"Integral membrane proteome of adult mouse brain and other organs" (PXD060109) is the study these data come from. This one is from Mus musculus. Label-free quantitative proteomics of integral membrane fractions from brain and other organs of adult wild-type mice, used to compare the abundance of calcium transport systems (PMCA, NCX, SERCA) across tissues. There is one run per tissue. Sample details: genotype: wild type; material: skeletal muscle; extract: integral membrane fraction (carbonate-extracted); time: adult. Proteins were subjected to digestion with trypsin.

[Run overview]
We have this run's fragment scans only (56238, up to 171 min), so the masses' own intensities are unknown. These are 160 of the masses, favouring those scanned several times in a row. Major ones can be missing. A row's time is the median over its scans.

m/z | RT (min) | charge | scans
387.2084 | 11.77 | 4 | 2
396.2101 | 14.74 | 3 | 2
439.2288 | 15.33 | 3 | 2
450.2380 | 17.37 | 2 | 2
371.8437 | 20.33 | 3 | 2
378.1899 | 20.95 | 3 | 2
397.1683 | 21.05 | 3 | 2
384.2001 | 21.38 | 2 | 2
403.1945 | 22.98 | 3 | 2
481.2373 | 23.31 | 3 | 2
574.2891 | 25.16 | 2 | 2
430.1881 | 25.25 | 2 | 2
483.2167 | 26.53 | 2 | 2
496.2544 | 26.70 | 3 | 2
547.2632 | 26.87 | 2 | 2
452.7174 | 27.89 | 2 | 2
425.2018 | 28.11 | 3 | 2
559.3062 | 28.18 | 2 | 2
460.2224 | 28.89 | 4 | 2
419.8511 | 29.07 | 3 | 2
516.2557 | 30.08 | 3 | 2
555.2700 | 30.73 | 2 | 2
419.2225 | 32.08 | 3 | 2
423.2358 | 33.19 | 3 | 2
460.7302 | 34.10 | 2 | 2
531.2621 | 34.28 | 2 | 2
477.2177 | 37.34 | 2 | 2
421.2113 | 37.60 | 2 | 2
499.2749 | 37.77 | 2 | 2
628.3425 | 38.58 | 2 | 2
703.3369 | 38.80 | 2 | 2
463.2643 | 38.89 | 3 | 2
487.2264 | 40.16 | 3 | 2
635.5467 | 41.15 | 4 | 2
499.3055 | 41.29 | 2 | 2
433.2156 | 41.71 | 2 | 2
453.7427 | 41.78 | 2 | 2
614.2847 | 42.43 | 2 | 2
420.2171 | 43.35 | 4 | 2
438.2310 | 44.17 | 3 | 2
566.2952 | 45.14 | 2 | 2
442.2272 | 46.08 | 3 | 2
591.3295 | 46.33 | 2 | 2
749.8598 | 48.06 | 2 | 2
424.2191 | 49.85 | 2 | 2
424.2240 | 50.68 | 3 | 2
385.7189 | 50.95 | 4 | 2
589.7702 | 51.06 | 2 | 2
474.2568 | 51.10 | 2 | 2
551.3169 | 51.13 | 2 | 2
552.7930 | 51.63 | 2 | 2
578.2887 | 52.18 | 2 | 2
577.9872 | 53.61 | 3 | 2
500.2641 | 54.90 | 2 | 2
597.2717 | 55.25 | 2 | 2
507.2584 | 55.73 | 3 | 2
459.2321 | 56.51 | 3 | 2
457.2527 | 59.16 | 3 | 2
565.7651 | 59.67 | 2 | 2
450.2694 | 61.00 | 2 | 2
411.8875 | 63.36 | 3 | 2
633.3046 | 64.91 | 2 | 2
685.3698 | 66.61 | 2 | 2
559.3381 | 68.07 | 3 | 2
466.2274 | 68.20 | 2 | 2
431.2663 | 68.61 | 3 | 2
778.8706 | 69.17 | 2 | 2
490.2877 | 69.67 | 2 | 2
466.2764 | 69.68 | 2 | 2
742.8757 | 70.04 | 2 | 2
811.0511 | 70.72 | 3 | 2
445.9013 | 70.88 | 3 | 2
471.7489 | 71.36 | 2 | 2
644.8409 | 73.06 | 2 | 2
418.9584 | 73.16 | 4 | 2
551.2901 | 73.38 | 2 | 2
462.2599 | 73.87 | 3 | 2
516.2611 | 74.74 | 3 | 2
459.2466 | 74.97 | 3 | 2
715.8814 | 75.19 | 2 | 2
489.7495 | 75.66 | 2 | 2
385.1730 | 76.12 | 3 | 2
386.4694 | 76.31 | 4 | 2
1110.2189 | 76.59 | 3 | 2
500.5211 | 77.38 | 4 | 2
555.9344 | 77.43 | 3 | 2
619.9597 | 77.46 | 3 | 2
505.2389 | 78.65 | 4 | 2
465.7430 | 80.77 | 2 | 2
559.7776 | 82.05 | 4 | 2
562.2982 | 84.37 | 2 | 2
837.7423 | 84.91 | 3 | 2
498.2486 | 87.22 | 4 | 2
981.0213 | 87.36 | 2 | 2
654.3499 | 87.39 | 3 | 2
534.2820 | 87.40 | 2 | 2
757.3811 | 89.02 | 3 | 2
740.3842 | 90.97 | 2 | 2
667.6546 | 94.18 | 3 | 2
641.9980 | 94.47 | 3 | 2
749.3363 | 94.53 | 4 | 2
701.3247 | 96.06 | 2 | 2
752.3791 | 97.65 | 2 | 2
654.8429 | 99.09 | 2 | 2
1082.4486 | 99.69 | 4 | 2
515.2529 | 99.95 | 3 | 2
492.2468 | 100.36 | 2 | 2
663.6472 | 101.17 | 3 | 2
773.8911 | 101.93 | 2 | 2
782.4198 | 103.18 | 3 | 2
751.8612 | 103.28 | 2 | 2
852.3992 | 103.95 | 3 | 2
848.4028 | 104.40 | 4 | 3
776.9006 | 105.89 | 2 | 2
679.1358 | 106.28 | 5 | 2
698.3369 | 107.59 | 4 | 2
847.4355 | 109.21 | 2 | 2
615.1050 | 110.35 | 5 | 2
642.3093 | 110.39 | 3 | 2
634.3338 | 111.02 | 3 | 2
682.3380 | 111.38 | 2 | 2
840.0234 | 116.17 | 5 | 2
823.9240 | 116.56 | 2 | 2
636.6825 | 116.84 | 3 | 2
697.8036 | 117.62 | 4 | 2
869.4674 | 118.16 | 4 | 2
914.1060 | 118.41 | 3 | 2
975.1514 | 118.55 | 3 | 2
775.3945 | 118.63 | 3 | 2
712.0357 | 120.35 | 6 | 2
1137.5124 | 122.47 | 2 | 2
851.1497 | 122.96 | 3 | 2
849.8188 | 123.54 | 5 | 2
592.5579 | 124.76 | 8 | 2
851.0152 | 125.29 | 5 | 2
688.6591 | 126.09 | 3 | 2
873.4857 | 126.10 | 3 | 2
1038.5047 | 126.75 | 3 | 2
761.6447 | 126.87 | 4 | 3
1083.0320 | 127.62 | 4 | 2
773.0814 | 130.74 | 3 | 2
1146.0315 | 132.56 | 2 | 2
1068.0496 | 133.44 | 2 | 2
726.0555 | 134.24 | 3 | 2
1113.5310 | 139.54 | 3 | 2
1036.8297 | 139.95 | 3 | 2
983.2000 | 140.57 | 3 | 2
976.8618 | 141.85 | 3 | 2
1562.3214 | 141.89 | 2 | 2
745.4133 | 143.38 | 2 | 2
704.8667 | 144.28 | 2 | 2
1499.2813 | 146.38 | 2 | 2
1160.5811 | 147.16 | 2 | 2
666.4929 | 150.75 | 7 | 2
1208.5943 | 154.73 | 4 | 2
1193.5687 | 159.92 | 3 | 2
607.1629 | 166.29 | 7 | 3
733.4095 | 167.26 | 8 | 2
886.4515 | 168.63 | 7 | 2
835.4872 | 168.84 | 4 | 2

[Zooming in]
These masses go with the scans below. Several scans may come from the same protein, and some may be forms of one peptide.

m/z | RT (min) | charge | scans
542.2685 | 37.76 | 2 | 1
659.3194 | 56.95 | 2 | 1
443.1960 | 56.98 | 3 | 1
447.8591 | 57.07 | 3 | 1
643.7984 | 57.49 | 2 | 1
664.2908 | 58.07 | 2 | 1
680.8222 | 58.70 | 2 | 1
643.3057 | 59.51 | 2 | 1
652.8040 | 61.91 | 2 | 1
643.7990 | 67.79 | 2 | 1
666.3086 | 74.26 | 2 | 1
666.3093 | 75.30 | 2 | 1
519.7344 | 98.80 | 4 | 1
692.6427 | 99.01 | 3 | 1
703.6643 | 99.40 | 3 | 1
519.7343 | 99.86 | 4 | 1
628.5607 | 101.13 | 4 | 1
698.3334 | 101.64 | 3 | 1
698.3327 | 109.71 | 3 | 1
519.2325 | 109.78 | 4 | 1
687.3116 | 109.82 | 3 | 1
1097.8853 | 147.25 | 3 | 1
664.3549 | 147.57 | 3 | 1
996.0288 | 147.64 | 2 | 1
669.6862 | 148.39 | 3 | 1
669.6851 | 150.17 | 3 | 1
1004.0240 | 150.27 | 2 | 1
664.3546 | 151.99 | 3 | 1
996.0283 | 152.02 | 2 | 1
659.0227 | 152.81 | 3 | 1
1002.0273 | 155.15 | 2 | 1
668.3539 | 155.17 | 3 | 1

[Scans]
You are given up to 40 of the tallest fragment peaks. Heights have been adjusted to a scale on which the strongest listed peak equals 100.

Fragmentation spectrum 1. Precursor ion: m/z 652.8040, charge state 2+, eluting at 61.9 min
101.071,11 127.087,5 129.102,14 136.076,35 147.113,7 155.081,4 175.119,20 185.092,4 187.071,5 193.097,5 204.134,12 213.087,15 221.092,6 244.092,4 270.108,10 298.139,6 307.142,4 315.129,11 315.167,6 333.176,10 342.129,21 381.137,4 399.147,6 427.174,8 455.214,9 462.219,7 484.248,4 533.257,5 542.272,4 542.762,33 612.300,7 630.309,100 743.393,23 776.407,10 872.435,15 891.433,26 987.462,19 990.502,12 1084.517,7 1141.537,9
Candidates:
- YGPN(deam)ELPAEEGK (near certain)
From: Sarcoplasmic/endoplasmic reticulum calcium ATPase 1 (Atp2a1, Q8R429)
Ion assignments: internal GP-CO = 127.087; y1-H2O = 129.102; Imm-Y = 136.076; y1 = 147.113; internal GP = 155.081; internal PN(deam)-CO = 185.092; internal EG = 187.071; a2 = 193.097; y2 = 204.134; internal PN(deam) = 213.087; b2 = 221.092; internal GPN(deam) = 270.108; internal PAE = 298.139; y6-NH3^2+ = 307.142; y3-H2O = 315.167; y3 = 333.176; internal PN(deam)E = 342.129; internal PN(deam)EL = 455.214; y4 = 462.219; y5 = 533.257; y10^2+ = 542.762; y6-H2O = 612.300; y6 = 630.309; y7 = 743.393; y8 = 872.435; y9 = 987.462; y10 = 1084.517; y11 = 1141.537

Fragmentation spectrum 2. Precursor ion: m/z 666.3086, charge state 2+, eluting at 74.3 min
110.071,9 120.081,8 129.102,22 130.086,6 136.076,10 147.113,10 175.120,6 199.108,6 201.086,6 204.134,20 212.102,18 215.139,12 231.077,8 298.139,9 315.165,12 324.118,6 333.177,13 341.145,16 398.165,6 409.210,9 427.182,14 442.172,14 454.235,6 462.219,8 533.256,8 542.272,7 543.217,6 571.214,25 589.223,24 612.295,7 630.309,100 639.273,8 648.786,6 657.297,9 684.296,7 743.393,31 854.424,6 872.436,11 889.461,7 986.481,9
Against scan 1, this peptide measures about 27.01 Da heavier. Shared peaks include scan 1's y1, y2, y3, y4, y5, y6, y7 and y8.
Candidates:
- (fo)-YGPNELPAEEGK (very likely)
From: Sarcoplasmic/endoplasmic reticulum calcium ATPase 1 (Atp2a1, Q8R429)
Ion assignments: y1-H2O = 129.102; y1-NH3 = 130.086; Imm-Y = 136.076; y1 = 147.113; internal AE = 201.086; y2 = 204.134; internal PN = 212.102; b2-H2O = 231.077; internal PAE = 298.139; y3-H2O = 315.165; y3 = 333.177; internal PNE = 341.145; internal GPNE = 398.165; internal PAEE = 427.182; b4-H2O = 442.172; y4 = 462.219; y5 = 533.256; y10^2+ = 542.272; b5-H2O = 571.214; b5 = 589.223; y6-H2O = 612.295; y6 = 630.309; b6-H2O = 684.296; y7 = 743.393; y8-H2O = 854.424; y8 = 872.436; y9 = 986.481

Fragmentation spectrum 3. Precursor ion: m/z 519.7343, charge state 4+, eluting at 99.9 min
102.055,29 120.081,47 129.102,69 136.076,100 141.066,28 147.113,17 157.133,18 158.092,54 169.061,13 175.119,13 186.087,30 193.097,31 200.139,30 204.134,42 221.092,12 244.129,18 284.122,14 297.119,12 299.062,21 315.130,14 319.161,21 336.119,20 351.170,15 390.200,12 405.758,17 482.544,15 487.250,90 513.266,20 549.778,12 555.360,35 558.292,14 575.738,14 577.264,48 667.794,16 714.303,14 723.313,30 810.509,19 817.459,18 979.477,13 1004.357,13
Candidates:
- NAENAIEALKEYEPEM(ox)GK + an aluminium ion in place of three protons (+23.958 Da) (site open) (toss-up)
From: Sarcoplasmic/endoplasmic reticulum calcium ATPase 1 (Atp2a1, Q8R429) (or a close relative), if the peptide is right
Ion assignments: Imm-E = 102.055; y1-H2O = 129.102; Imm-Y = 136.076; y1 = 147.113; a2 = 158.092; b2-NH3 = 169.061; b2 = 186.087; y2 = 204.134; b3-H2O = 297.119; b3 = 315.130; y3 = 351.170; y5-CH4SO = 513.266; y9^2+ = 575.738; y5 = 577.264; y11^2+ = 667.794; y12-H2O^2+ = 723.313; y8-H2O = 1004.357

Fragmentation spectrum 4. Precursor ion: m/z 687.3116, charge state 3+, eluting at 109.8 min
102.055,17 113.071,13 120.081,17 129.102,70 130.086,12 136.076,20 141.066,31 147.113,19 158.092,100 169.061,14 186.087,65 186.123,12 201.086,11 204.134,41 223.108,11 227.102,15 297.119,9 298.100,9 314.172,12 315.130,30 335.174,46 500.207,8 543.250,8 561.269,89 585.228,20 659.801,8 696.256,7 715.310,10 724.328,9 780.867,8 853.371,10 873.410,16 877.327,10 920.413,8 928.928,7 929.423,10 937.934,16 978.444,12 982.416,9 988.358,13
Candidates:
- NAENAIEALKEYEPEMGK and an aluminium ion in place of three protons (+23.958 Da), position not fixed by the fragments (very likely)
From: Sarcoplasmic/endoplasmic reticulum calcium ATPase 1 (Atp2a1, Q8R429) (or a close relative)
Ion assignments: Imm-E = 102.055; y1-H2O = 129.102; y1-NH3 = 130.086; Imm-Y = 136.076; y1 = 147.113; a2 = 158.092; b2-NH3 = 169.061; b2 = 186.087; y2-H2O = 186.123; internal AE = 201.086; y2 = 204.134; internal EP = 227.102; b3-H2O = 297.119; b3-NH3 = 298.100; internal AIE = 314.172; b3 = 315.130; y3 = 335.174; b5 = 500.207; y5-H2O = 543.250; y5 = 561.269; y11^2+ = 659.801; y12-H2O^2+ = 715.310; y12^2+ = 724.328; y13^2+ = 780.867; y7 = 853.371; y15^2+ = 873.410; y16-H2O^2+ = 928.928; y16-NH3^2+ = 929.423; y16^2+ = 937.934; y8-H2O = 988.358

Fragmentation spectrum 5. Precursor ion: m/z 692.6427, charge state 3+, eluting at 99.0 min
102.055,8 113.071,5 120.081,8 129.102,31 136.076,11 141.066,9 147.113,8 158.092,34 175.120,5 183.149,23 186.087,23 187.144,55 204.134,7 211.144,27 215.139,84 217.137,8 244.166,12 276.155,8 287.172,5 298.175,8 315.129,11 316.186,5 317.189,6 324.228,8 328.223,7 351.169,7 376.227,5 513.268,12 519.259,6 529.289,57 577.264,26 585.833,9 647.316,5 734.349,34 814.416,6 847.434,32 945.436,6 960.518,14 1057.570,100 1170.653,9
Candidates:
- NAENAIEALKEYEPEM(ox)GK, carrying an aluminium ion in place of three protons (+23.958 Da) at an undetermined site (toss-up)
From: Sarcoplasmic/endoplasmic reticulum calcium ATPase 1 (Atp2a1, Q8R429) (or a close relative), if the peptide is right
Ion assignments: Imm-E = 102.055; y1-H2O = 129.102; Imm-Y = 136.076; y1 = 147.113; a2 = 158.092; b2 = 186.087; y2 = 204.134; y3-CH4SO = 287.172; b3 = 315.129; y3 = 351.169; y5-CH4SO = 513.268; y5 = 577.264

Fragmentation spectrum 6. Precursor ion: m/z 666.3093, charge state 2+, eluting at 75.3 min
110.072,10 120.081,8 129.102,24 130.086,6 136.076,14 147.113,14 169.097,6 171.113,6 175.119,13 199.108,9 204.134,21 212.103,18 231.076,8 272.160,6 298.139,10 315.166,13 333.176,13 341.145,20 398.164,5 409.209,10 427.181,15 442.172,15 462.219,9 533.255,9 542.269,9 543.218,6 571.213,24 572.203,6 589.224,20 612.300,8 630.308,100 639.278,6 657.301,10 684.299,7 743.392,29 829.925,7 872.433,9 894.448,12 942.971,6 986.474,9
Same precursor as scan 2. Shared peaks include scan 2's y3, y4, y5, y6, y7, y8, y9 and y10^2+.
Candidates:
- (fo)-YGPNELPAEEGK (likely)
From: Sarcoplasmic/endoplasmic reticulum calcium ATPase 1 (Atp2a1, Q8R429), if the peptide is right
Ion assignments: y1-H2O = 129.102; y1-NH3 = 130.086; Imm-Y = 136.076; y1 = 147.113; internal PA = 169.097; y2 = 204.134; internal PN = 212.103; b2-H2O = 231.076; internal PAE = 298.139; y3-H2O = 315.166; y3 = 333.176; internal PNE = 341.145; internal GPNE = 398.164; internal PAEE = 427.181; b4-H2O = 442.172; y4 = 462.219; y5 = 533.255; y10^2+ = 542.269; b5-H2O = 571.213; b5-NH3 = 572.203; b5 = 589.224; y6-H2O = 612.300; y6 = 630.308; p-H2O^2+ = 657.301; b6-H2O = 684.299; y7 = 743.392; y8 = 872.433; y9 = 986.474

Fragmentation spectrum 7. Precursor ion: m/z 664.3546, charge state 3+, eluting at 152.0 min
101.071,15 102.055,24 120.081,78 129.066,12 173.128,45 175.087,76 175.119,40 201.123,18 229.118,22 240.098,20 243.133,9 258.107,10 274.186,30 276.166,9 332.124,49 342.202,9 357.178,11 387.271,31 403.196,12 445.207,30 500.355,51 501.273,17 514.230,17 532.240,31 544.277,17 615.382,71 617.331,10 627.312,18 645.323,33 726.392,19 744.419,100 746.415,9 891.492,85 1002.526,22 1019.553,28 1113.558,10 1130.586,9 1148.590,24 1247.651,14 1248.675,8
Candidates:
- SLW(ox)ELVVEQFEDLLVR (very likely)
From: Sarcoplasmic/endoplasmic reticulum calcium ATPase 1 (Atp2a1, Q8R429) (or a close relative)
Ion assignments: Imm-Q = 101.071; Imm-E = 102.055; Imm-F = 120.081; a2 = 173.128; y1 = 175.119; b2 = 201.123; internal VE = 229.118; internal EQ-H2O = 240.098; internal EL = 243.133; internal EQ = 258.107; y2 = 274.186; internal W(ox)E = 332.124; internal ELV = 342.202; internal VEQ = 357.178; y3 = 387.271; b3 = 403.196; internal LW(ox)E = 445.207; y4 = 500.355; y8-H2O^2+ = 501.273; b4-H2O = 514.230; b4 = 532.240; internal W(ox)ELV = 544.277; y5 = 615.382; a5 = 617.331; b5-H2O = 627.312; b5 = 645.323; y6 = 744.419; y7 = 891.492; y8-NH3 = 1002.526; y8 = 1019.553; y9-H2O = 1130.586; y9 = 1148.590

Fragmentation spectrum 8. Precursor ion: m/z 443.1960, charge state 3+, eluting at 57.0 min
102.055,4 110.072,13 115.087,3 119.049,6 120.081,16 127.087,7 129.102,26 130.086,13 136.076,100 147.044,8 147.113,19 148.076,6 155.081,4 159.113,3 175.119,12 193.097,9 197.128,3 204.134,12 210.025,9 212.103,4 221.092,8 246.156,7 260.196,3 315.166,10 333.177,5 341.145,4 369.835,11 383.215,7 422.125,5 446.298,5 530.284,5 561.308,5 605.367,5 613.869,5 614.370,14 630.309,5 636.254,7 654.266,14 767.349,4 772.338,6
Against scan 2, the neutral mass is about 4.04 Da lighter. Recurring here: scan 2's y1, y2 and y3.
Candidates:
- YGPNELPAEEGK and an aluminium ion in place of three protons (+23.958 Da), position not fixed by the fragments (very likely)
From: Sarcoplasmic/endoplasmic reticulum calcium ATPase 1 (Atp2a1, Q8R429)
Ion assignments: Imm-E = 102.055; internal GP-CO = 127.087; y1-H2O = 129.102; y1-NH3 = 130.086; Imm-Y = 136.076; y1 = 147.113; internal GP = 155.081; a2 = 193.097; y2 = 204.134; internal PN = 212.103; b2 = 221.092; y3-H2O = 315.166; y3 = 333.177; internal PNE = 341.145; y10^3+ = 369.835; y6-H2O = 636.254; y6 = 654.266; y7 = 767.349

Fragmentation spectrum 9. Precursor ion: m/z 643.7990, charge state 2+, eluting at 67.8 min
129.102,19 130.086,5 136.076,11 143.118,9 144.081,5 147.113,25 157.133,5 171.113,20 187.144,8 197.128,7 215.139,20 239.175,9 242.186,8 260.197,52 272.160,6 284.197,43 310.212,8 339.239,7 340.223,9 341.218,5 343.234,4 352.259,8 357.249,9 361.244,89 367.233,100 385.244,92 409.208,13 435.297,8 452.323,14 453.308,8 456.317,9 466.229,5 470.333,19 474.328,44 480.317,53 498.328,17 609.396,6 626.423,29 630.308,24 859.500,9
Candidates:
- YGPN(-nh3)ELPAEEGK (long shot)
From: Sarcoplasmic/endoplasmic reticulum calcium ATPase 1 (Atp2a1, Q8R429), if the peptide is right
Ion assignments: y1-H2O = 129.102; y1-NH3 = 130.086; Imm-Y = 136.076; y1 = 147.113; y6 = 630.308

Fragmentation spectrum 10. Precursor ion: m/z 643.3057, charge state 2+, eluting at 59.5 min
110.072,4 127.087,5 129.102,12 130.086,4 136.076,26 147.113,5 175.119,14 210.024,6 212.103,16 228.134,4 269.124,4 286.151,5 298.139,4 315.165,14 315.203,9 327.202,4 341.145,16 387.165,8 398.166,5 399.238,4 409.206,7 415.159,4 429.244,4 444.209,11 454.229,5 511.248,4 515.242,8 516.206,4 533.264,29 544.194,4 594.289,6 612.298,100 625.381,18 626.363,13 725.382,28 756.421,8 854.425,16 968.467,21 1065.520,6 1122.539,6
Compared with scan 1, this peptide measures about 19.00 Da lighter. Shared peaks include scan 1's y1. Moved by the same mass, divided by the ion's charge: scan 1's y9 to 968.467, y10 to 1065.520, y10^2+ to 533.264, y11 to 1122.539.
Candidates:
- YGPNELPAEE(-h2o)GK (likely)
- YGPNELPAE(-h2o)EGK (long shot)
Too few site-determining ions to place the modification firmly.
From: Sarcoplasmic/endoplasmic reticulum calcium ATPase 1 (Atp2a1, Q8R429)
Ion assignments (best match): y1-H2O = 129.102; y1-NH3 = 130.086; Imm-Y = 136.076; y1 = 147.113; internal PN = 212.103; internal GPN = 269.124; y3-NH3 = 298.139; y3 = 315.165; internal PNE = 341.145; internal GPNE = 398.166; b4-NH3 = 415.159; y4 = 444.209; internal PNEL = 454.229; y5 = 515.242; y10^2+ = 533.264; y6-H2O = 594.289; y6 = 612.298; y7 = 725.382; y8 = 854.425; y9 = 968.467; y10 = 1065.520; y11 = 1122.539

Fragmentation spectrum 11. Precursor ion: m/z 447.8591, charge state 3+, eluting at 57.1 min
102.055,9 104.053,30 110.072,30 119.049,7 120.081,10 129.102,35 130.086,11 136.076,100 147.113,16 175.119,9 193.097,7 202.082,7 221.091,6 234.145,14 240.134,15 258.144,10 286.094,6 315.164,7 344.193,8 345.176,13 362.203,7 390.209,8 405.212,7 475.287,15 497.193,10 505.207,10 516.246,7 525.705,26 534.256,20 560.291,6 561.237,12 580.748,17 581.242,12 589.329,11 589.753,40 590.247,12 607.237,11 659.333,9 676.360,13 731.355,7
Candidates:
- YGPNELPAEEGK with a calcium ion in place of two protons (+37.947 Da) (unlocalised) (toss-up)
From: Sarcoplasmic/endoplasmic reticulum calcium ATPase 1 (Atp2a1, Q8R429), if the peptide is right
Ion assignments: Imm-E = 102.055; y1-H2O = 129.102; y1-NH3 = 130.086; Imm-Y = 136.076; y1 = 147.113; a2 = 193.097; b2 = 221.091; y3-H2O = 315.164; y10^2+ = 561.237; y11-H2O^2+ = 580.748; y11-NH3^2+ = 581.242; y11^2+ = 589.753

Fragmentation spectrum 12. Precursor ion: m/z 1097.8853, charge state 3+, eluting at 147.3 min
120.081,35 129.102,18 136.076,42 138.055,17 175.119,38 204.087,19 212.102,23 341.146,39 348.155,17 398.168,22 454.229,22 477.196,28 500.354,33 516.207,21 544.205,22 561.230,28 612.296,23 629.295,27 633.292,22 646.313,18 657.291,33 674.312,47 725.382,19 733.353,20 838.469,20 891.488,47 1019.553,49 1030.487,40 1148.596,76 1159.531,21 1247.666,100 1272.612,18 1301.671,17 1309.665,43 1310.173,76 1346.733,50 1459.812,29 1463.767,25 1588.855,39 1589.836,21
Candidates:
- YGPNELPAEEGKSLW(diox)ELVVEQFEDLLVR (long shot)
From: Sarcoplasmic/endoplasmic reticulum calcium ATPase 1 (Atp2a1, Q8R429), if the peptide is right
Ion assignments: Imm-F = 120.081; Imm-Y = 136.076; y1 = 175.119; internal PN = 212.102; internal PNE = 341.146; internal GPNE = 398.168; internal PNEL = 454.229; y4 = 500.354; b5-NH3 = 544.205; b5 = 561.230; internal PAEEGK = 612.296; b6-NH3 = 657.291; b6 = 674.312; y7 = 891.488; y8 = 1019.553; y9 = 1148.596; y10 = 1247.666; y22^2+ = 1309.665; y22^2+ M+1 = 1310.173; y11 = 1346.733; y12 = 1459.812; y13 = 1588.855

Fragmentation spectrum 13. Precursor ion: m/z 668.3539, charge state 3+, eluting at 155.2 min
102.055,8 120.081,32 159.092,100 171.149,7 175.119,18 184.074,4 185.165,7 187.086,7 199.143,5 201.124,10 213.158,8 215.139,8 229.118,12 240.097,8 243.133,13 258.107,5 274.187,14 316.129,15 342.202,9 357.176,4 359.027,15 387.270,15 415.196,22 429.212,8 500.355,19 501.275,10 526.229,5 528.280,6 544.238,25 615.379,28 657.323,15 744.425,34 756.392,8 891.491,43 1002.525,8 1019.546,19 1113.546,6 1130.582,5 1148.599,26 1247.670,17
Compared with scan 7, this peptide measures about 12.00 Da heavier. Recurring here: scan 7's y2, y3, y4, y5, y6, y7, y8 and y9. Moved by the same mass: scan 7's b3 to 415.196, b4 to 544.238, b5 to 657.323.
Candidates:
- (fo)-SLWELVVEQFEDLLVR (toss-up)
- S(fo)LWELVVEQFEDLLVR (long shot)
Too few site-determining ions to place the modification firmly.
From: Sarcoplasmic/endoplasmic reticulum calcium ATPase 1 (Atp2a1, Q8R429) (or a close relative)
Ion assignments (best match): Imm-E = 102.055; Imm-F = 120.081; Imm-W = 159.092; internal VV-CO = 171.149; y1 = 175.119; internal LV-CO = 185.165; internal VV = 199.143; a2 = 201.124; internal LV = 213.158; internal EL-CO = 215.139; b2 = 229.118; internal EQ-H2O = 240.097; internal EL = 243.133; internal EQ = 258.107; y2 = 274.187; internal WE = 316.129; internal ELV = 342.202; internal VEQ = 357.176; y3 = 387.270; b3 = 415.196; internal LWE = 429.212; y4 = 500.355; y8-H2O^2+ = 501.275; b4-H2O = 526.229; internal WELV = 528.280; b4 = 544.238; y5 = 615.379; b5 = 657.323; y6 = 744.425; b6 = 756.392; y7 = 891.491; y8-NH3 = 1002.525; y8 = 1019.546; y9-H2O = 1130.582; y9 = 1148.599; y10 = 1247.670

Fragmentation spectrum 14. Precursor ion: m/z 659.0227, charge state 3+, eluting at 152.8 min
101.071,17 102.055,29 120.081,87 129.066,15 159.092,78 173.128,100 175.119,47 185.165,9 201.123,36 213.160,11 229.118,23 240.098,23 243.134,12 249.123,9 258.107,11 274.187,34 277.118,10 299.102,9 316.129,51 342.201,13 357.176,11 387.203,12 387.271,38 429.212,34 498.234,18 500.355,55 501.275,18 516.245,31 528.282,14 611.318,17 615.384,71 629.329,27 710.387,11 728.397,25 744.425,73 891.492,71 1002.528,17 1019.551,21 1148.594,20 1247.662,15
Relative to scan 7, this peptide measures about 16.00 Da lighter. Shared peaks include scan 7's y2, y3, y4, y5, y6, y7, y8 and y9. Shifted by that mass: that scan's b3 to 387.203, b4 to 516.245, b5 to 629.329.
Candidates:
- SLWELVVEQFEDLLVR (near certain)
From: Sarcoplasmic/endoplasmic reticulum calcium ATPase 1 (Atp2a1, Q8R429) (or a close relative)
Ion assignments: Imm-Q = 101.071; Imm-E = 102.055; Imm-F = 120.081; Imm-W = 159.092; a2 = 173.128; y1 = 175.119; internal LV-CO = 185.165; b2 = 201.123; internal LV = 213.160; internal VE = 229.118; internal EQ-H2O = 240.098; internal EL = 243.134; internal FE-CO = 249.123; internal EQ = 258.107; y2 = 274.187; internal FE = 277.118; internal WE = 316.129; internal ELV = 342.201; internal VEQ = 357.176; b3 = 387.203; y3 = 387.271; internal LWE = 429.212; b4-H2O = 498.234; y4 = 500.355; y8-H2O^2+ = 501.275; b4 = 516.245; internal WELV = 528.282; b5-H2O = 611.318; y5 = 615.384; b5 = 629.329; b6-H2O = 710.387; b6 = 728.397; y6 = 744.425; y7 = 891.492; y8-NH3 = 1002.528; y8 = 1019.551; y9 = 1148.594; y10 = 1247.662

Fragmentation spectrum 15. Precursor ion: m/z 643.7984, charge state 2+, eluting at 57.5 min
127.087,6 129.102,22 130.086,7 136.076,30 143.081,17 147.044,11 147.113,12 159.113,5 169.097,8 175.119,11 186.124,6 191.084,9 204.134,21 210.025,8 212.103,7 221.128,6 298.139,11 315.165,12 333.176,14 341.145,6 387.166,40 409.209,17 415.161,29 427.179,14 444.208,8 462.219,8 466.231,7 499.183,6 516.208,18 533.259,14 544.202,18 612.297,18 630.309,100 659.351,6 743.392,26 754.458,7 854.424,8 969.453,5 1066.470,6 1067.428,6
Against scan 1, the neutral mass is about 18.01 Da lighter. Shared peaks include scan 1's y1, y2, y3, y4, y5, y6 and y7. Shifted by that mass: scan 1's y9 to 969.453.
Candidates:
- YGPN(-nh3)ELPAEEGK (likely)
From: Sarcoplasmic/endoplasmic reticulum calcium ATPase 1 (Atp2a1, Q8R429), if the peptide is right
Ion assignments: y1-H2O = 129.102; y1-NH3 = 130.086; Imm-Y = 136.076; y1 = 147.113; internal PA = 169.097; y2-H2O = 186.124; y2 = 204.134; internal PAE = 298.139; y3-H2O = 315.165; y3 = 333.176; a4 = 387.166; b4 = 415.161; internal PAEE = 427.179; y4-H2O = 444.208; y4 = 462.219; a5 = 516.208; y5 = 533.259; b5 = 544.202; y6-H2O = 612.297; y6 = 630.309; y7 = 743.392; y8-H2O = 854.424; y9 = 969.453

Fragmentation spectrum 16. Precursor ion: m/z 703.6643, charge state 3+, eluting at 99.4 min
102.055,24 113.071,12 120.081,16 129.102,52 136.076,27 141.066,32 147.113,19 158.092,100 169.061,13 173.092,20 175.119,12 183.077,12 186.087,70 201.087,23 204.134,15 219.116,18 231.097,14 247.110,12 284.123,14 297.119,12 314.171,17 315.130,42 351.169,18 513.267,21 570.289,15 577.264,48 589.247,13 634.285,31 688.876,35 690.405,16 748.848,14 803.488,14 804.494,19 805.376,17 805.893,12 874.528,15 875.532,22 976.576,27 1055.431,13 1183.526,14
Candidates:
- NAENAIEALKEYE(cam)PEM(ox)GK (long shot)
- NAENAIEALKE(cam)YEPEM(ox)GK (long shot)
- NAENAIEALKEYEPE(cam)M(ox)GK (long shot)
Too few site-determining ions to place the modification firmly.
From: Sarcoplasmic/endoplasmic reticulum calcium ATPase 1 (Atp2a1, Q8R429) (or a close relative), if the peptide is right
Ion assignments (best match): Imm-E = 102.055; y1-H2O = 129.102; Imm-Y = 136.076; y1 = 147.113; a2 = 158.092; b2-NH3 = 169.061; internal AE-CO = 173.092; internal AE-H2O = 183.077; b2 = 186.087; internal AE = 201.087; y2 = 204.134; internal E(cam)P = 284.123; b3-H2O = 297.119; internal AIE = 314.171; b3 = 315.130; y3 = 351.169; y5-CH4SO = 513.267; y5 = 577.264; y12^2+ = 748.848; y8 = 1055.431; y9 = 1183.526

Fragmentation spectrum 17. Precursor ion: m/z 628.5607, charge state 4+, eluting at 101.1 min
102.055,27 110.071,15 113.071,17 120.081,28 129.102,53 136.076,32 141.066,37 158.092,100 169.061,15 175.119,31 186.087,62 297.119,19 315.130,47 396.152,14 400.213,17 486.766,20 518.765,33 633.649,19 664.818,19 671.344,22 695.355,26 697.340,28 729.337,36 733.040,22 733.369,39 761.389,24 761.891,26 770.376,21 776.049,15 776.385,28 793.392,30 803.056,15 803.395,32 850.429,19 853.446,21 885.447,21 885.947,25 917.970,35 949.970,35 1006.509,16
Candidates:
- NAENAIEALKEYEPEMGK(cam)VYR (toss-up)
- NAENAIEALKEYEPEM(cam)GKVYR (long shot)
- NAENAIEALKEYEPE(cam)MGKVYR (long shot)
Too few site-determining ions to place the modification firmly.
From: Sarcoplasmic/endoplasmic reticulum calcium ATPase 1 (Atp2a1, Q8R429) (or a close relative), if the peptide is right
Ion assignments (best match): Imm-E = 102.055; Imm-Y = 136.076; a2 = 158.092; b2-NH3 = 169.061; y1 = 175.119; b2 = 186.087; b3-H2O = 297.119; b3 = 315.130; y8^2+ = 518.765; y15^3+ = 633.649; y10^2+ = 664.818; y16^3+ = 671.344; y11^2+ = 729.337; y18^3+ = 733.040; y18^3+ M+1 = 733.369; y19^3+ = 776.049; y19^3+ M+1 = 776.385; y12^2+ = 793.392; y14^2+ = 885.447; y14^2+ M+1 = 885.947; y15^2+ = 949.970; y16^2+ = 1006.509

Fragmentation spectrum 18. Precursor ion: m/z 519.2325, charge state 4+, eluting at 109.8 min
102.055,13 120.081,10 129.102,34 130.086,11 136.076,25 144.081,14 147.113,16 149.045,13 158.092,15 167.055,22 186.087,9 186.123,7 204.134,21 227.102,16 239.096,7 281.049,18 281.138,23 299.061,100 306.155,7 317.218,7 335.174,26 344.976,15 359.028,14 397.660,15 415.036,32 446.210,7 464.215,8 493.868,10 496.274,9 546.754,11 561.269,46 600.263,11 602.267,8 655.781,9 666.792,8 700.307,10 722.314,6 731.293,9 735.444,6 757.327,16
Candidates:
- NAENAIEALKEYEPEMGK plus a calcium ion in place of two protons (+37.947 Da), site not determined (toss-up)
From: Sarcoplasmic/endoplasmic reticulum calcium ATPase 1 (Atp2a1, Q8R429) (or a close relative), if the peptide is right
Ion assignments: Imm-E = 102.055; y1-H2O = 129.102; y1-NH3 = 130.086; Imm-Y = 136.076; y1 = 147.113; a2 = 158.092; b2 = 186.087; y2-H2O = 186.123; y2 = 204.134; y5^2+ = 281.138; y3 = 335.174; y4-H2O = 446.210; y4 = 464.215; b10^2+ = 546.754; y5 = 561.269; b11-H2O^2+ = 602.267; y12-H2O^2+ = 722.314; b13^2+ = 757.327

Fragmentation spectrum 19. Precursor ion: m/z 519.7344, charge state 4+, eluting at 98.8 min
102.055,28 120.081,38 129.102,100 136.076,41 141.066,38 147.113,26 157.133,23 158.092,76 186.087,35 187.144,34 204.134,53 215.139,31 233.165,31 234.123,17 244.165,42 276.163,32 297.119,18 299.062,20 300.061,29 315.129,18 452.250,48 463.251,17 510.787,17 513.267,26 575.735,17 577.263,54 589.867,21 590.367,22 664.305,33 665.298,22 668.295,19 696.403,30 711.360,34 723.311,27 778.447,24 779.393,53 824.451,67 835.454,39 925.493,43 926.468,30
Candidates:
- NAENAIEALKEYEPEM(ox)GK plus an aluminium ion in place of three protons (+23.958 Da), site not determined (long shot)
- NAENAIEALKEYEP(ox)EMGK with an aluminium ion in place of three protons (+23.958 Da) (unlocalised) (long shot)
Too few site-determining ions to place the modification firmly.
From: Sarcoplasmic/endoplasmic reticulum calcium ATPase 1 (Atp2a1, Q8R429) (or a close relative), if the peptide is right
Ion assignments (best match): Imm-E = 102.055; y1-H2O = 129.102; Imm-Y = 136.076; y1 = 147.113; a2 = 158.092; b2 = 186.087; y2 = 204.134; b3-H2O = 297.119; b3 = 315.129; y5-CH4SO = 513.267; y9^2+ = 575.735; y5 = 577.263; y12-H2O^2+ = 723.311

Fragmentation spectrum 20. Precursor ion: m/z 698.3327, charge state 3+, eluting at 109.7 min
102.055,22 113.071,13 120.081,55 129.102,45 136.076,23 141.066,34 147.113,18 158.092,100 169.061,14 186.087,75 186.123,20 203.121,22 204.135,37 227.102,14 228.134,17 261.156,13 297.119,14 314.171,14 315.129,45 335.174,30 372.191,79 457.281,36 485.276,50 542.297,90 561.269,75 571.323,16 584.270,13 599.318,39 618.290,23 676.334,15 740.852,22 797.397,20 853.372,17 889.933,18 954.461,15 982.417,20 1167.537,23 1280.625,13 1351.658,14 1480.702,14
Against scan 4, this peptide measures about 33.06 Da heavier. The peaks in common include scan 4's b2, b3, y1, y2, y3, y5 and y7. Shifted by that mass, divided by the ion's charge: that scan's y11^2+ to 676.334, y12^2+ to 740.852, y13^2+ to 797.397, y15^2+ to 889.933, y16^2+ to 954.461.
Candidates:
- NAENAIEALK(cam)EYEPEMGK (likely)
From: Sarcoplasmic/endoplasmic reticulum calcium ATPase 1 (Atp2a1, Q8R429) (or a close relative), if the peptide is right
Ion assignments: Imm-E = 102.055; y1-H2O = 129.102; Imm-Y = 136.076; y1 = 147.113; a2 = 158.092; b2-NH3 = 169.061; b2 = 186.087; y2-H2O = 186.123; y2 = 204.135; internal EP = 227.102; b3-H2O = 297.119; internal AIE = 314.171; b3 = 315.129; y3 = 335.174; y5 = 561.269; y9^2+ = 584.270; y11^2+ = 676.334; y12^2+ = 740.852; y13^2+ = 797.397; y7 = 853.372; y15^2+ = 889.933; y16^2+ = 954.461; y8 = 982.417; y9 = 1167.537; y10 = 1280.625; y11 = 1351.658; y12 = 1480.702

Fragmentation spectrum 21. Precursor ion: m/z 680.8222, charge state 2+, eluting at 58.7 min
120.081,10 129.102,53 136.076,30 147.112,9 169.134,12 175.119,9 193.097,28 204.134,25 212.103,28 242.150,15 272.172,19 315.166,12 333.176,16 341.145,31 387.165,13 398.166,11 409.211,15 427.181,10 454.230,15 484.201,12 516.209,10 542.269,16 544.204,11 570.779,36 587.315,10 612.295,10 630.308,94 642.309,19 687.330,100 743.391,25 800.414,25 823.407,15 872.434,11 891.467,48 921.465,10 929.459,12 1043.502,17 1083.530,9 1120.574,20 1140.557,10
Candidates:
- (cam)-YGPNELPAEEGK (toss-up)
- YGPNELPAE(cam)EGK (long shot)
- YGPNE(cam)LPAEEGK (long shot)
Too few site-determining ions to place the modification firmly.
From: Sarcoplasmic/endoplasmic reticulum calcium ATPase 1 (Atp2a1, Q8R429), if the peptide is right
Ion assignments (best match): y1-H2O = 129.102; Imm-Y = 136.076; y1 = 147.112; a1 = 193.097; y2 = 204.134; y3-H2O = 315.166; y3 = 333.176; internal PNE = 341.145; internal GPNE = 398.166; internal PAEE = 427.181; internal PNEL = 454.230; internal PAEEG = 484.201; y10^2+ = 542.269; y11^2+ = 570.779; y6-H2O = 612.295; y6 = 630.308; y7 = 743.391; y8 = 872.434; y10 = 1083.530; y11 = 1140.557

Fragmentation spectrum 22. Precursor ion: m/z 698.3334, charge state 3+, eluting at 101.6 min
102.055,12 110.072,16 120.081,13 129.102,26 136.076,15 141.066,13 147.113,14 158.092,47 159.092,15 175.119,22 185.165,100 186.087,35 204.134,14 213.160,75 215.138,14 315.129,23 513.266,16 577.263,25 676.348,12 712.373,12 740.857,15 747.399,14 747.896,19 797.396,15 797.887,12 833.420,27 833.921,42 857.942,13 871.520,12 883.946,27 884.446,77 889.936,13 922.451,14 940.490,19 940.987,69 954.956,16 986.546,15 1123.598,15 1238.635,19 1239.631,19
Candidates: no peptide assigned

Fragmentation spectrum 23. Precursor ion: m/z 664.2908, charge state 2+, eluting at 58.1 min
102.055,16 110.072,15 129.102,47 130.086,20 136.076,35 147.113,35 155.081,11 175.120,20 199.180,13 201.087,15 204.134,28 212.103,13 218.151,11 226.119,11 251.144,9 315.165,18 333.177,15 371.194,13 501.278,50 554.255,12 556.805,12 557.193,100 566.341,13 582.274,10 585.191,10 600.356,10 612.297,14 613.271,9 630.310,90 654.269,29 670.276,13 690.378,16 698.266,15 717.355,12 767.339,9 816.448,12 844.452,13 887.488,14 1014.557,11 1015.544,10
Same neutral mass as scan 8, at another charge. A modification may sit on another residue here, which would move the fragments between the two sites. The peaks in common include scan 8's y1, y2 and y3.
Candidates:
- YGPNELPAEEGK, carrying an aluminium ion in place of three protons (+23.958 Da) at an undetermined site (very likely)
From: Sarcoplasmic/endoplasmic reticulum calcium ATPase 1 (Atp2a1, Q8R429)
Ion assignments: Imm-E = 102.055; y1-H2O = 129.102; y1-NH3 = 130.086; Imm-Y = 136.076; y1 = 147.113; y2 = 204.134; y3-H2O = 315.165; y3 = 333.177; y10^2+ = 554.255; a5 = 557.193; b5 = 585.191; y6-H2O = 612.297; y6 = 630.310; a6 = 670.276; b6 = 698.266

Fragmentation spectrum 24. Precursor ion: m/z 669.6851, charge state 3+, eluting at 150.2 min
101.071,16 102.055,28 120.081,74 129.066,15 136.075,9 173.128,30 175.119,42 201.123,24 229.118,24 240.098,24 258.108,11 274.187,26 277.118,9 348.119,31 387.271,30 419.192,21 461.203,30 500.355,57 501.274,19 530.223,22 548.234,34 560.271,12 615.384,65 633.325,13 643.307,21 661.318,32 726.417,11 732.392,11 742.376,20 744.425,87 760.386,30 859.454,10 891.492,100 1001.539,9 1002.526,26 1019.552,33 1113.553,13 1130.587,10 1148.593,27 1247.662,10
Against scan 14, the neutral mass is about 31.99 Da heavier. Shared peaks include that scan's y3, y4, y5, y6, y7, y8, y9 and y10. Shifted by that mass: that scan's b3 to 419.192, b4 to 548.234, b5 to 661.318, b6 to 760.386.
Candidates:
- SLW(diox)ELVVEQFEDLLVR (very likely)
From: Sarcoplasmic/endoplasmic reticulum calcium ATPase 1 (Atp2a1, Q8R429) (or a close relative)
Ion assignments: Imm-Q = 101.071; Imm-E = 102.055; Imm-F = 120.081; a2 = 173.128; y1 = 175.119; b2 = 201.123; internal VE = 229.118; internal EQ-H2O = 240.098; internal EQ = 258.108; y2 = 274.187; internal FE = 277.118; internal W(diox)E = 348.119; y3 = 387.271; b3 = 419.192; internal LW(diox)E = 461.203; y4 = 500.355; y8-H2O^2+ = 501.274; b4-H2O = 530.223; b4 = 548.234; internal W(diox)ELV = 560.271; y5 = 615.384; a5 = 633.325; b5-H2O = 643.307; b5 = 661.318; y6-H2O = 726.417; a6 = 732.392; b6-H2O = 742.376; y6 = 744.425; b6 = 760.386; b7 = 859.454; y7 = 891.492; y8-H2O = 1001.539; y8-NH3 = 1002.526; y8 = 1019.552; y9-H2O = 1130.587; y9 = 1148.593; y10 = 1247.662

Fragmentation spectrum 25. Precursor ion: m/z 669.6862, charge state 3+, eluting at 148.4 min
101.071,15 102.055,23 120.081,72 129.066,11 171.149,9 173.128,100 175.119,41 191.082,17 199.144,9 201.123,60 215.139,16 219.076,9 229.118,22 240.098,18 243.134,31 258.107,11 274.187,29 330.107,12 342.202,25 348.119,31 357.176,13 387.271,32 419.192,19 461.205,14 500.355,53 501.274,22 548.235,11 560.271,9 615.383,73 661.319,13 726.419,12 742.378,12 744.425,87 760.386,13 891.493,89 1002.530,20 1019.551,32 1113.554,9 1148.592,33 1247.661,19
The same precursor as scan 24, but 2 min earlier. Shared peaks include scan 24's y3, y4, y5, y6, y7, y8, y9 and y10.
Candidates:
- SLW(diox)ELVVEQFEDLLVR (very likely)
From: Sarcoplasmic/endoplasmic reticulum calcium ATPase 1 (Atp2a1, Q8R429) (or a close relative)
Ion assignments: Imm-Q = 101.071; Imm-E = 102.055; Imm-F = 120.081; internal VV-CO = 171.149; a2 = 173.128; y1 = 175.119; internal VV = 199.144; b2 = 201.123; internal EL-CO = 215.139; internal VE = 229.118; internal EQ-H2O = 240.098; internal EL = 243.134; internal EQ = 258.107; y2 = 274.187; internal W(diox)E-H2O = 330.107; internal ELV = 342.202; internal W(diox)E = 348.119; internal VEQ = 357.176; y3 = 387.271; b3 = 419.192; internal LW(diox)E = 461.205; y4 = 500.355; y8-H2O^2+ = 501.274; b4 = 548.235; internal W(diox)ELV = 560.271; y5 = 615.383; b5 = 661.319; y6-H2O = 726.419; b6-H2O = 742.378; y6 = 744.425; b6 = 760.386; y7 = 891.493; y8-NH3 = 1002.530; y8 = 1019.551; y9 = 1148.592; y10 = 1247.661

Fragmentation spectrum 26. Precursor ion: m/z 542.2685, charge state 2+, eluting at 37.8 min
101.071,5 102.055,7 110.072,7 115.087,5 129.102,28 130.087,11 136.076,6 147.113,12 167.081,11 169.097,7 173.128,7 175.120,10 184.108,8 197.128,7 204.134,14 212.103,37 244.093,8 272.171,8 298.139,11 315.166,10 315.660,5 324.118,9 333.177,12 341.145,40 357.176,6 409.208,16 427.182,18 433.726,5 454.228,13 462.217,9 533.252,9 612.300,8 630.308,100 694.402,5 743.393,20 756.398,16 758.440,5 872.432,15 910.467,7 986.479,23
Compared with scan 1, this peptide measures about 221.07 Da lighter. Recurring here: scan 1's y1, y2, y3, y4, y5, y6, y7 and y8.
Candidates:
- PNELPAEEGK (near certain)
From: Sarcoplasmic/endoplasmic reticulum calcium ATPase 1 (Atp2a1, Q8R429)
Ion assignments: Imm-E = 102.055; y1-H2O = 129.102; y1-NH3 = 130.087; y1 = 147.113; internal PA = 169.097; a2 = 184.108; y2 = 204.134; b2 = 212.103; internal NE = 244.093; internal PAE = 298.139; y3-H2O = 315.166; y6^2+ = 315.660; b3-NH3 = 324.118; y3 = 333.177; b3 = 341.145; internal NEL = 357.176; internal PAEE = 427.182; b4 = 454.228; y4 = 462.217; y5 = 533.252; y6-H2O = 612.300; y6 = 630.308; y7 = 743.393; y8 = 872.432; y9 = 986.479

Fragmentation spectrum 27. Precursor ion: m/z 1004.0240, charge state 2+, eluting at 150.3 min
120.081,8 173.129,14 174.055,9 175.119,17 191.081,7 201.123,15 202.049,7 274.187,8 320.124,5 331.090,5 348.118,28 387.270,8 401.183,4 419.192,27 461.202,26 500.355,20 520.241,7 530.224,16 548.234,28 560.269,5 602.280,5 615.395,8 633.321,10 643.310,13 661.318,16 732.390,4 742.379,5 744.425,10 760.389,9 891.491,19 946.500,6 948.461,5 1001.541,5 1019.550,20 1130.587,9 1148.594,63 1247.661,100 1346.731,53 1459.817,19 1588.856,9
Same neutral mass as scan 24, in a different charge state and at about the same time. The peaks in common include that scan's y2, y3, y4, y6, y7, y8, y9 and y10.
Candidates:
- SLW(diox)ELVVEQFEDLLVR (very likely)
From: Sarcoplasmic/endoplasmic reticulum calcium ATPase 1 (Atp2a1, Q8R429) (or a close relative)
Ion assignments: Imm-F = 120.081; a2 = 173.129; y1 = 175.119; b2 = 201.123; y2 = 274.187; internal W(diox)E-CO = 320.124; internal W(diox)E = 348.118; y3 = 387.270; b3-H2O = 401.183; b3 = 419.192; internal LW(diox)E = 461.202; y4 = 500.355; a4 = 520.241; b4-H2O = 530.224; b4 = 548.234; internal W(diox)ELV = 560.269; a5 = 633.321; b5-H2O = 643.310; b5 = 661.318; a6 = 732.390; b6-H2O = 742.379; y6 = 744.425; b6 = 760.389; y7 = 891.491; y8-H2O = 1001.541; y8 = 1019.550; y9-H2O = 1130.587; y9 = 1148.594; y10 = 1247.661; y11 = 1346.731; y12 = 1459.817; y13 = 1588.856

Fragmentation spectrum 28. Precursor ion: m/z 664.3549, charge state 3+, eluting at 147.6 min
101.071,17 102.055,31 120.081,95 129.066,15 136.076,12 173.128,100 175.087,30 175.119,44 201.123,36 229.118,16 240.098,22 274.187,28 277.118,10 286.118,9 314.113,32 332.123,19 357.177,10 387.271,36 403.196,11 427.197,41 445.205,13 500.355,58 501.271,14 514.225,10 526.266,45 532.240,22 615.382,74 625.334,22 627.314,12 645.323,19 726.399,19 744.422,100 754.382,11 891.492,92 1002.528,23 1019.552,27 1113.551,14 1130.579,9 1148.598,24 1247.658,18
The same precursor as scan 7, but 4 min earlier. Recurring here: that scan's y2, y3, y4, y5, y6, y7, y8 and y9.
Candidates:
- SLW(ox)ELVVEQFEDLLVR (very likely)
From: Sarcoplasmic/endoplasmic reticulum calcium ATPase 1 (Atp2a1, Q8R429) (or a close relative)
Ion assignments: Imm-Q = 101.071; Imm-E = 102.055; Imm-F = 120.081; a2 = 173.128; y1 = 175.119; b2 = 201.123; internal VE = 229.118; y2 = 274.187; internal FE = 277.118; internal W(ox)E-H2O = 314.113; internal W(ox)E = 332.123; internal VEQ = 357.177; y3 = 387.271; b3 = 403.196; internal LW(ox)E-H2O = 427.197; internal LW(ox)E = 445.205; y4 = 500.355; y8-H2O^2+ = 501.271; b4-H2O = 514.225; b4 = 532.240; y5 = 615.382; b5-H2O = 627.314; b5 = 645.323; y6 = 744.422; y7 = 891.492; y8-NH3 = 1002.528; y8 = 1019.552; y9-H2O = 1130.579; y9 = 1148.598; y10 = 1247.658

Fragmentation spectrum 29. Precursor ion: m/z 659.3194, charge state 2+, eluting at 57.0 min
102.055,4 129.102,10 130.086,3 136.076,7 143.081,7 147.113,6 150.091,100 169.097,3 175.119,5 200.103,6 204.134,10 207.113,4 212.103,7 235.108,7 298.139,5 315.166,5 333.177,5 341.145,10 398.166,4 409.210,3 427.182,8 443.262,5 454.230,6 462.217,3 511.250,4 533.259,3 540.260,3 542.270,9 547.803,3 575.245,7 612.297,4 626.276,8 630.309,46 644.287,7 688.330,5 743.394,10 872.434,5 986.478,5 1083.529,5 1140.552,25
Candidates: not identified

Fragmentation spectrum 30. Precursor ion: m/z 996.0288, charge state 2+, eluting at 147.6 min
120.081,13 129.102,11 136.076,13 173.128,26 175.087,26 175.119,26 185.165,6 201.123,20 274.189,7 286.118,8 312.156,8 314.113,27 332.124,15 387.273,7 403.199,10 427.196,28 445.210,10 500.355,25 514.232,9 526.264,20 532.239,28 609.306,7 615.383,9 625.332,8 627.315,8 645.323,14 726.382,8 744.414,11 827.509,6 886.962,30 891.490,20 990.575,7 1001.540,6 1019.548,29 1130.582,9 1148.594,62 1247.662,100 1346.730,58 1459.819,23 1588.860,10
Same neutral mass as scan 28, at another charge and at about the same time. Shared peaks include that scan's y2, y3, y4, y5, y7, y8, y9 and y10.
Candidates:
- SLW(ox)ELVVEQFEDLLVR (very likely)
From: Sarcoplasmic/endoplasmic reticulum calcium ATPase 1 (Atp2a1, Q8R429) (or a close relative)
Ion assignments: Imm-F = 120.081; a2 = 173.128; y1 = 175.119; b2 = 201.123; y2 = 274.189; internal W(ox)E-H2O = 314.113; internal W(ox)E = 332.124; y3 = 387.273; b3 = 403.199; internal LW(ox)E-H2O = 427.196; internal LW(ox)E = 445.210; y4 = 500.355; b4-H2O = 514.232; b4 = 532.239; y5 = 615.383; b5-H2O = 627.315; b5 = 645.323; b6-H2O = 726.382; y14-H2O^2+ = 886.962; y7 = 891.490; y8-H2O = 1001.540; y8 = 1019.548; y9-H2O = 1130.582; y9 = 1148.594; y10 = 1247.662; y11 = 1346.730; y12 = 1459.819; y13 = 1588.860

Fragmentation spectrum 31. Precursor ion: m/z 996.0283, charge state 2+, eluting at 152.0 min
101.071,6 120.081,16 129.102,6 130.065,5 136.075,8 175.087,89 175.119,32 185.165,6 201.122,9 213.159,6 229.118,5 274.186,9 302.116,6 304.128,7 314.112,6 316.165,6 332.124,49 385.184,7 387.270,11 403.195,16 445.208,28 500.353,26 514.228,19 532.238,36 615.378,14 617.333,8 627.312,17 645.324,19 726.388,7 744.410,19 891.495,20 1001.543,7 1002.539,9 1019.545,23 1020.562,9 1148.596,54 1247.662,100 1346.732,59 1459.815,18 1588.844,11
Same neutral mass as scan 7, at another charge and at about the same time. Recurring here: scan 7's y1, y2, y3, y4, y5, y7, y8 and y9.
Candidates:
- SLW(ox)ELVVEQFEDLLVR (very likely)
From: Sarcoplasmic/endoplasmic reticulum calcium ATPase 1 (Atp2a1, Q8R429) (or a close relative)
Ion assignments: Imm-Q = 101.071; Imm-F = 120.081; y1 = 175.119; internal LV-CO = 185.165; b2 = 201.122; internal LV = 213.159; internal VE = 229.118; y2 = 274.186; internal W(ox)E-CO = 304.128; internal W(ox)E-H2O = 314.112; internal LW(ox) = 316.165; internal W(ox)E = 332.124; b3-H2O = 385.184; y3 = 387.270; b3 = 403.195; internal LW(ox)E = 445.208; y4 = 500.353; b4-H2O = 514.228; b4 = 532.238; y5 = 615.378; b5-H2O = 627.312; b5 = 645.324; b6-H2O = 726.388; y7 = 891.495; y8-H2O = 1001.543; y8-NH3 = 1002.539; y8 = 1019.545; y9 = 1148.596; y10 = 1247.662; y11 = 1346.732; y12 = 1459.815; y13 = 1588.844

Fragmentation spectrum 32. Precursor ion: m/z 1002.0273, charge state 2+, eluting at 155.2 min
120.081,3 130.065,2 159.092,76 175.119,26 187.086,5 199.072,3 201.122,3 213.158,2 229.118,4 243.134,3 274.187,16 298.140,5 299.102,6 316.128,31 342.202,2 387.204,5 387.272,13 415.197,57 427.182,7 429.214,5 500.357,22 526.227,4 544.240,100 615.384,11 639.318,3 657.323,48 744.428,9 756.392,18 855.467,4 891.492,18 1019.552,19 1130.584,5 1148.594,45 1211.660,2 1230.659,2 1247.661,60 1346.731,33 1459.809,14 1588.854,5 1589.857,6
Against scan 14, this peptide measures about 27.99 Da heavier. The peaks in common include that scan's y3, y4, y5, y6, y7, y8, y9 and y10. Moved by the same mass: that scan's b2 to 229.118, b3 to 415.197, b4 to 544.240, b5 to 657.323, b6 to 756.392.
Candidates:
- (fo)-SLWELVVEQFEDLLVR (likely)
- S(fo)LWELVVEQFEDLLVR (long shot)
Too few site-determining ions to place the modification firmly.
From: Sarcoplasmic/endoplasmic reticulum calcium ATPase 1 (Atp2a1, Q8R429) (or a close relative)
Ion assignments (best match): Imm-F = 120.081; Imm-W = 159.092; y1 = 175.119; a2 = 201.122; internal LV = 213.158; b2 = 229.118; internal EL = 243.134; y2 = 274.187; internal WE = 316.128; internal ELV = 342.202; a3 = 387.204; y3 = 387.272; b3 = 415.197; internal LWE = 429.214; y4 = 500.357; b4-H2O = 526.227; b4 = 544.240; y5 = 615.384; b5-H2O = 639.318; b5 = 657.323; y6 = 744.428; b6 = 756.392; b7 = 855.467; y7 = 891.492; y8 = 1019.552; y9-H2O = 1130.584; y9 = 1148.594; y10 = 1247.661; y11 = 1346.731; y12 = 1459.809; y13 = 1588.854; y13 M+1 = 1589.857

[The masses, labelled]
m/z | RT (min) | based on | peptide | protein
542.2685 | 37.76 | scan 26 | PNELPAEEGK | Atp2a1
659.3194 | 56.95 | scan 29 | not assigned | -
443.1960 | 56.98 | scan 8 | YGPNELPAEEGK with an aluminium ion in place of three protons (+23.958 Da) (unlocalised) | Atp2a1
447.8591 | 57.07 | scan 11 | YGPNELPAEEGK and a calcium ion in place of two protons (+37.947 Da), position not fixed by the fragments (only a guess) | Atp2a1, if the peptide is right
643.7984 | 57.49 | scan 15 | YGPN(-nh3)ELPAEEGK (uncertain) | Atp2a1, if the peptide is right
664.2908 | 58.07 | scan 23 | YGPNELPAEEGK + an aluminium ion in place of three protons (+23.958 Da) (site open) | Atp2a1
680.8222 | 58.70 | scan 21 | (cam)-YGPNELPAEEGK (only a guess) | Atp2a1, if the peptide is right
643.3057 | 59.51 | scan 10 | YGPNELPAEE(-h2o)GK (site uncertain) | Atp2a1
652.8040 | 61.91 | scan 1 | YGPN(deam)ELPAEEGK | Atp2a1
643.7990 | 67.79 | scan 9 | YGPN(-nh3)ELPAEEGK (only a guess) | Atp2a1, if the peptide is right
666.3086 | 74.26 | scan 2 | (fo)-YGPNELPAEEGK | Atp2a1
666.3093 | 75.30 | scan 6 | (fo)-YGPNELPAEEGK (uncertain) | Atp2a1, if the peptide is right
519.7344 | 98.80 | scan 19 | NAENAIEALKEYEPEM(ox)GK, carrying an aluminium ion in place of three protons (+23.958 Da) at an undetermined site (only a guess) | Atp2a1 (or a close relative), if the peptide is right
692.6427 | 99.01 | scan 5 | NAENAIEALKEYEPEM(ox)GK plus an aluminium ion in place of three protons (+23.958 Da), site not determined (only a guess) | Atp2a1 (or a close relative), if the peptide is right
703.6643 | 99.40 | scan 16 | NAENAIEALKEYE(cam)PEM(ox)GK (only a guess) | Atp2a1 (or a close relative), if the peptide is right
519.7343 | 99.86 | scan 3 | NAENAIEALKEYEPEM(ox)GK and an aluminium ion in place of three protons (+23.958 Da), position not fixed by the fragments (only a guess) | Atp2a1 (or a close relative), if the peptide is right
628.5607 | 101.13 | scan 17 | NAENAIEALKEYEPEMGK(cam)VYR (only a guess) | Atp2a1 (or a close relative), if the peptide is right
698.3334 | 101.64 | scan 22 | not assigned | -
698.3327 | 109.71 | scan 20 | NAENAIEALK(cam)EYEPEMGK (uncertain) | Atp2a1 (or a close relative), if the peptide is right
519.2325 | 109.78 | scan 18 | NAENAIEALKEYEPEMGK and a calcium ion in place of two protons (+37.947 Da), position not fixed by the fragments (only a guess) | Atp2a1 (or a close relative), if the peptide is right
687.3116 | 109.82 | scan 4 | NAENAIEALKEYEPEMGK with an aluminium ion in place of three protons (+23.958 Da) (unlocalised) | Atp2a1 (or a close relative)
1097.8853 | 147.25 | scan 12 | YGPNELPAEEGKSLW(diox)ELVVEQFEDLLVR (only a guess) | Atp2a1, if the peptide is right
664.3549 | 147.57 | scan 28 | SLW(ox)ELVVEQFEDLLVR | Atp2a1 (or a close relative)
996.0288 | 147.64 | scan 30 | SLW(ox)ELVVEQFEDLLVR | Atp2a1 (or a close relative)
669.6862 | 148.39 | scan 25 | SLW(diox)ELVVEQFEDLLVR | Atp2a1 (or a close relative)
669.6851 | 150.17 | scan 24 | SLW(diox)ELVVEQFEDLLVR | Atp2a1 (or a close relative)
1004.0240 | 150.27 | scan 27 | SLW(diox)ELVVEQFEDLLVR | Atp2a1 (or a close relative)
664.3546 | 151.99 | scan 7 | SLW(ox)ELVVEQFEDLLVR | Atp2a1 (or a close relative)
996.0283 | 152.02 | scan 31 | SLW(ox)ELVVEQFEDLLVR | Atp2a1 (or a close relative)
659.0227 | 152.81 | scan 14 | SLWELVVEQFEDLLVR | Atp2a1 (or a close relative)
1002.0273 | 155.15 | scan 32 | (fo)-SLWELVVEQFEDLLVR (site uncertain) | Atp2a1 (or a close relative)
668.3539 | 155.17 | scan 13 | (fo)-SLWELVVEQFEDLLVR (site uncertain) | Atp2a1 (or a close relative)

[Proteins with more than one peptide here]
- Scans 1, 2, 4, 7, 8, 10, 13, 14, 23, 24, 25, 26, 27, 28, 30, 31 and 32: 4 peptides of Sarcoplasmic/endoplasmic reticulum calcium ATPase 1 (Atp2a1, Q8R429). These scans cover residues 36-63 and 111-128 of its 994 residues. 2 of the peptides could also come from a close relative. Scans 3, 5, 6, 9, 11, 12, 15, 16, 17, 18, 19, 20 and 21 may belong here too.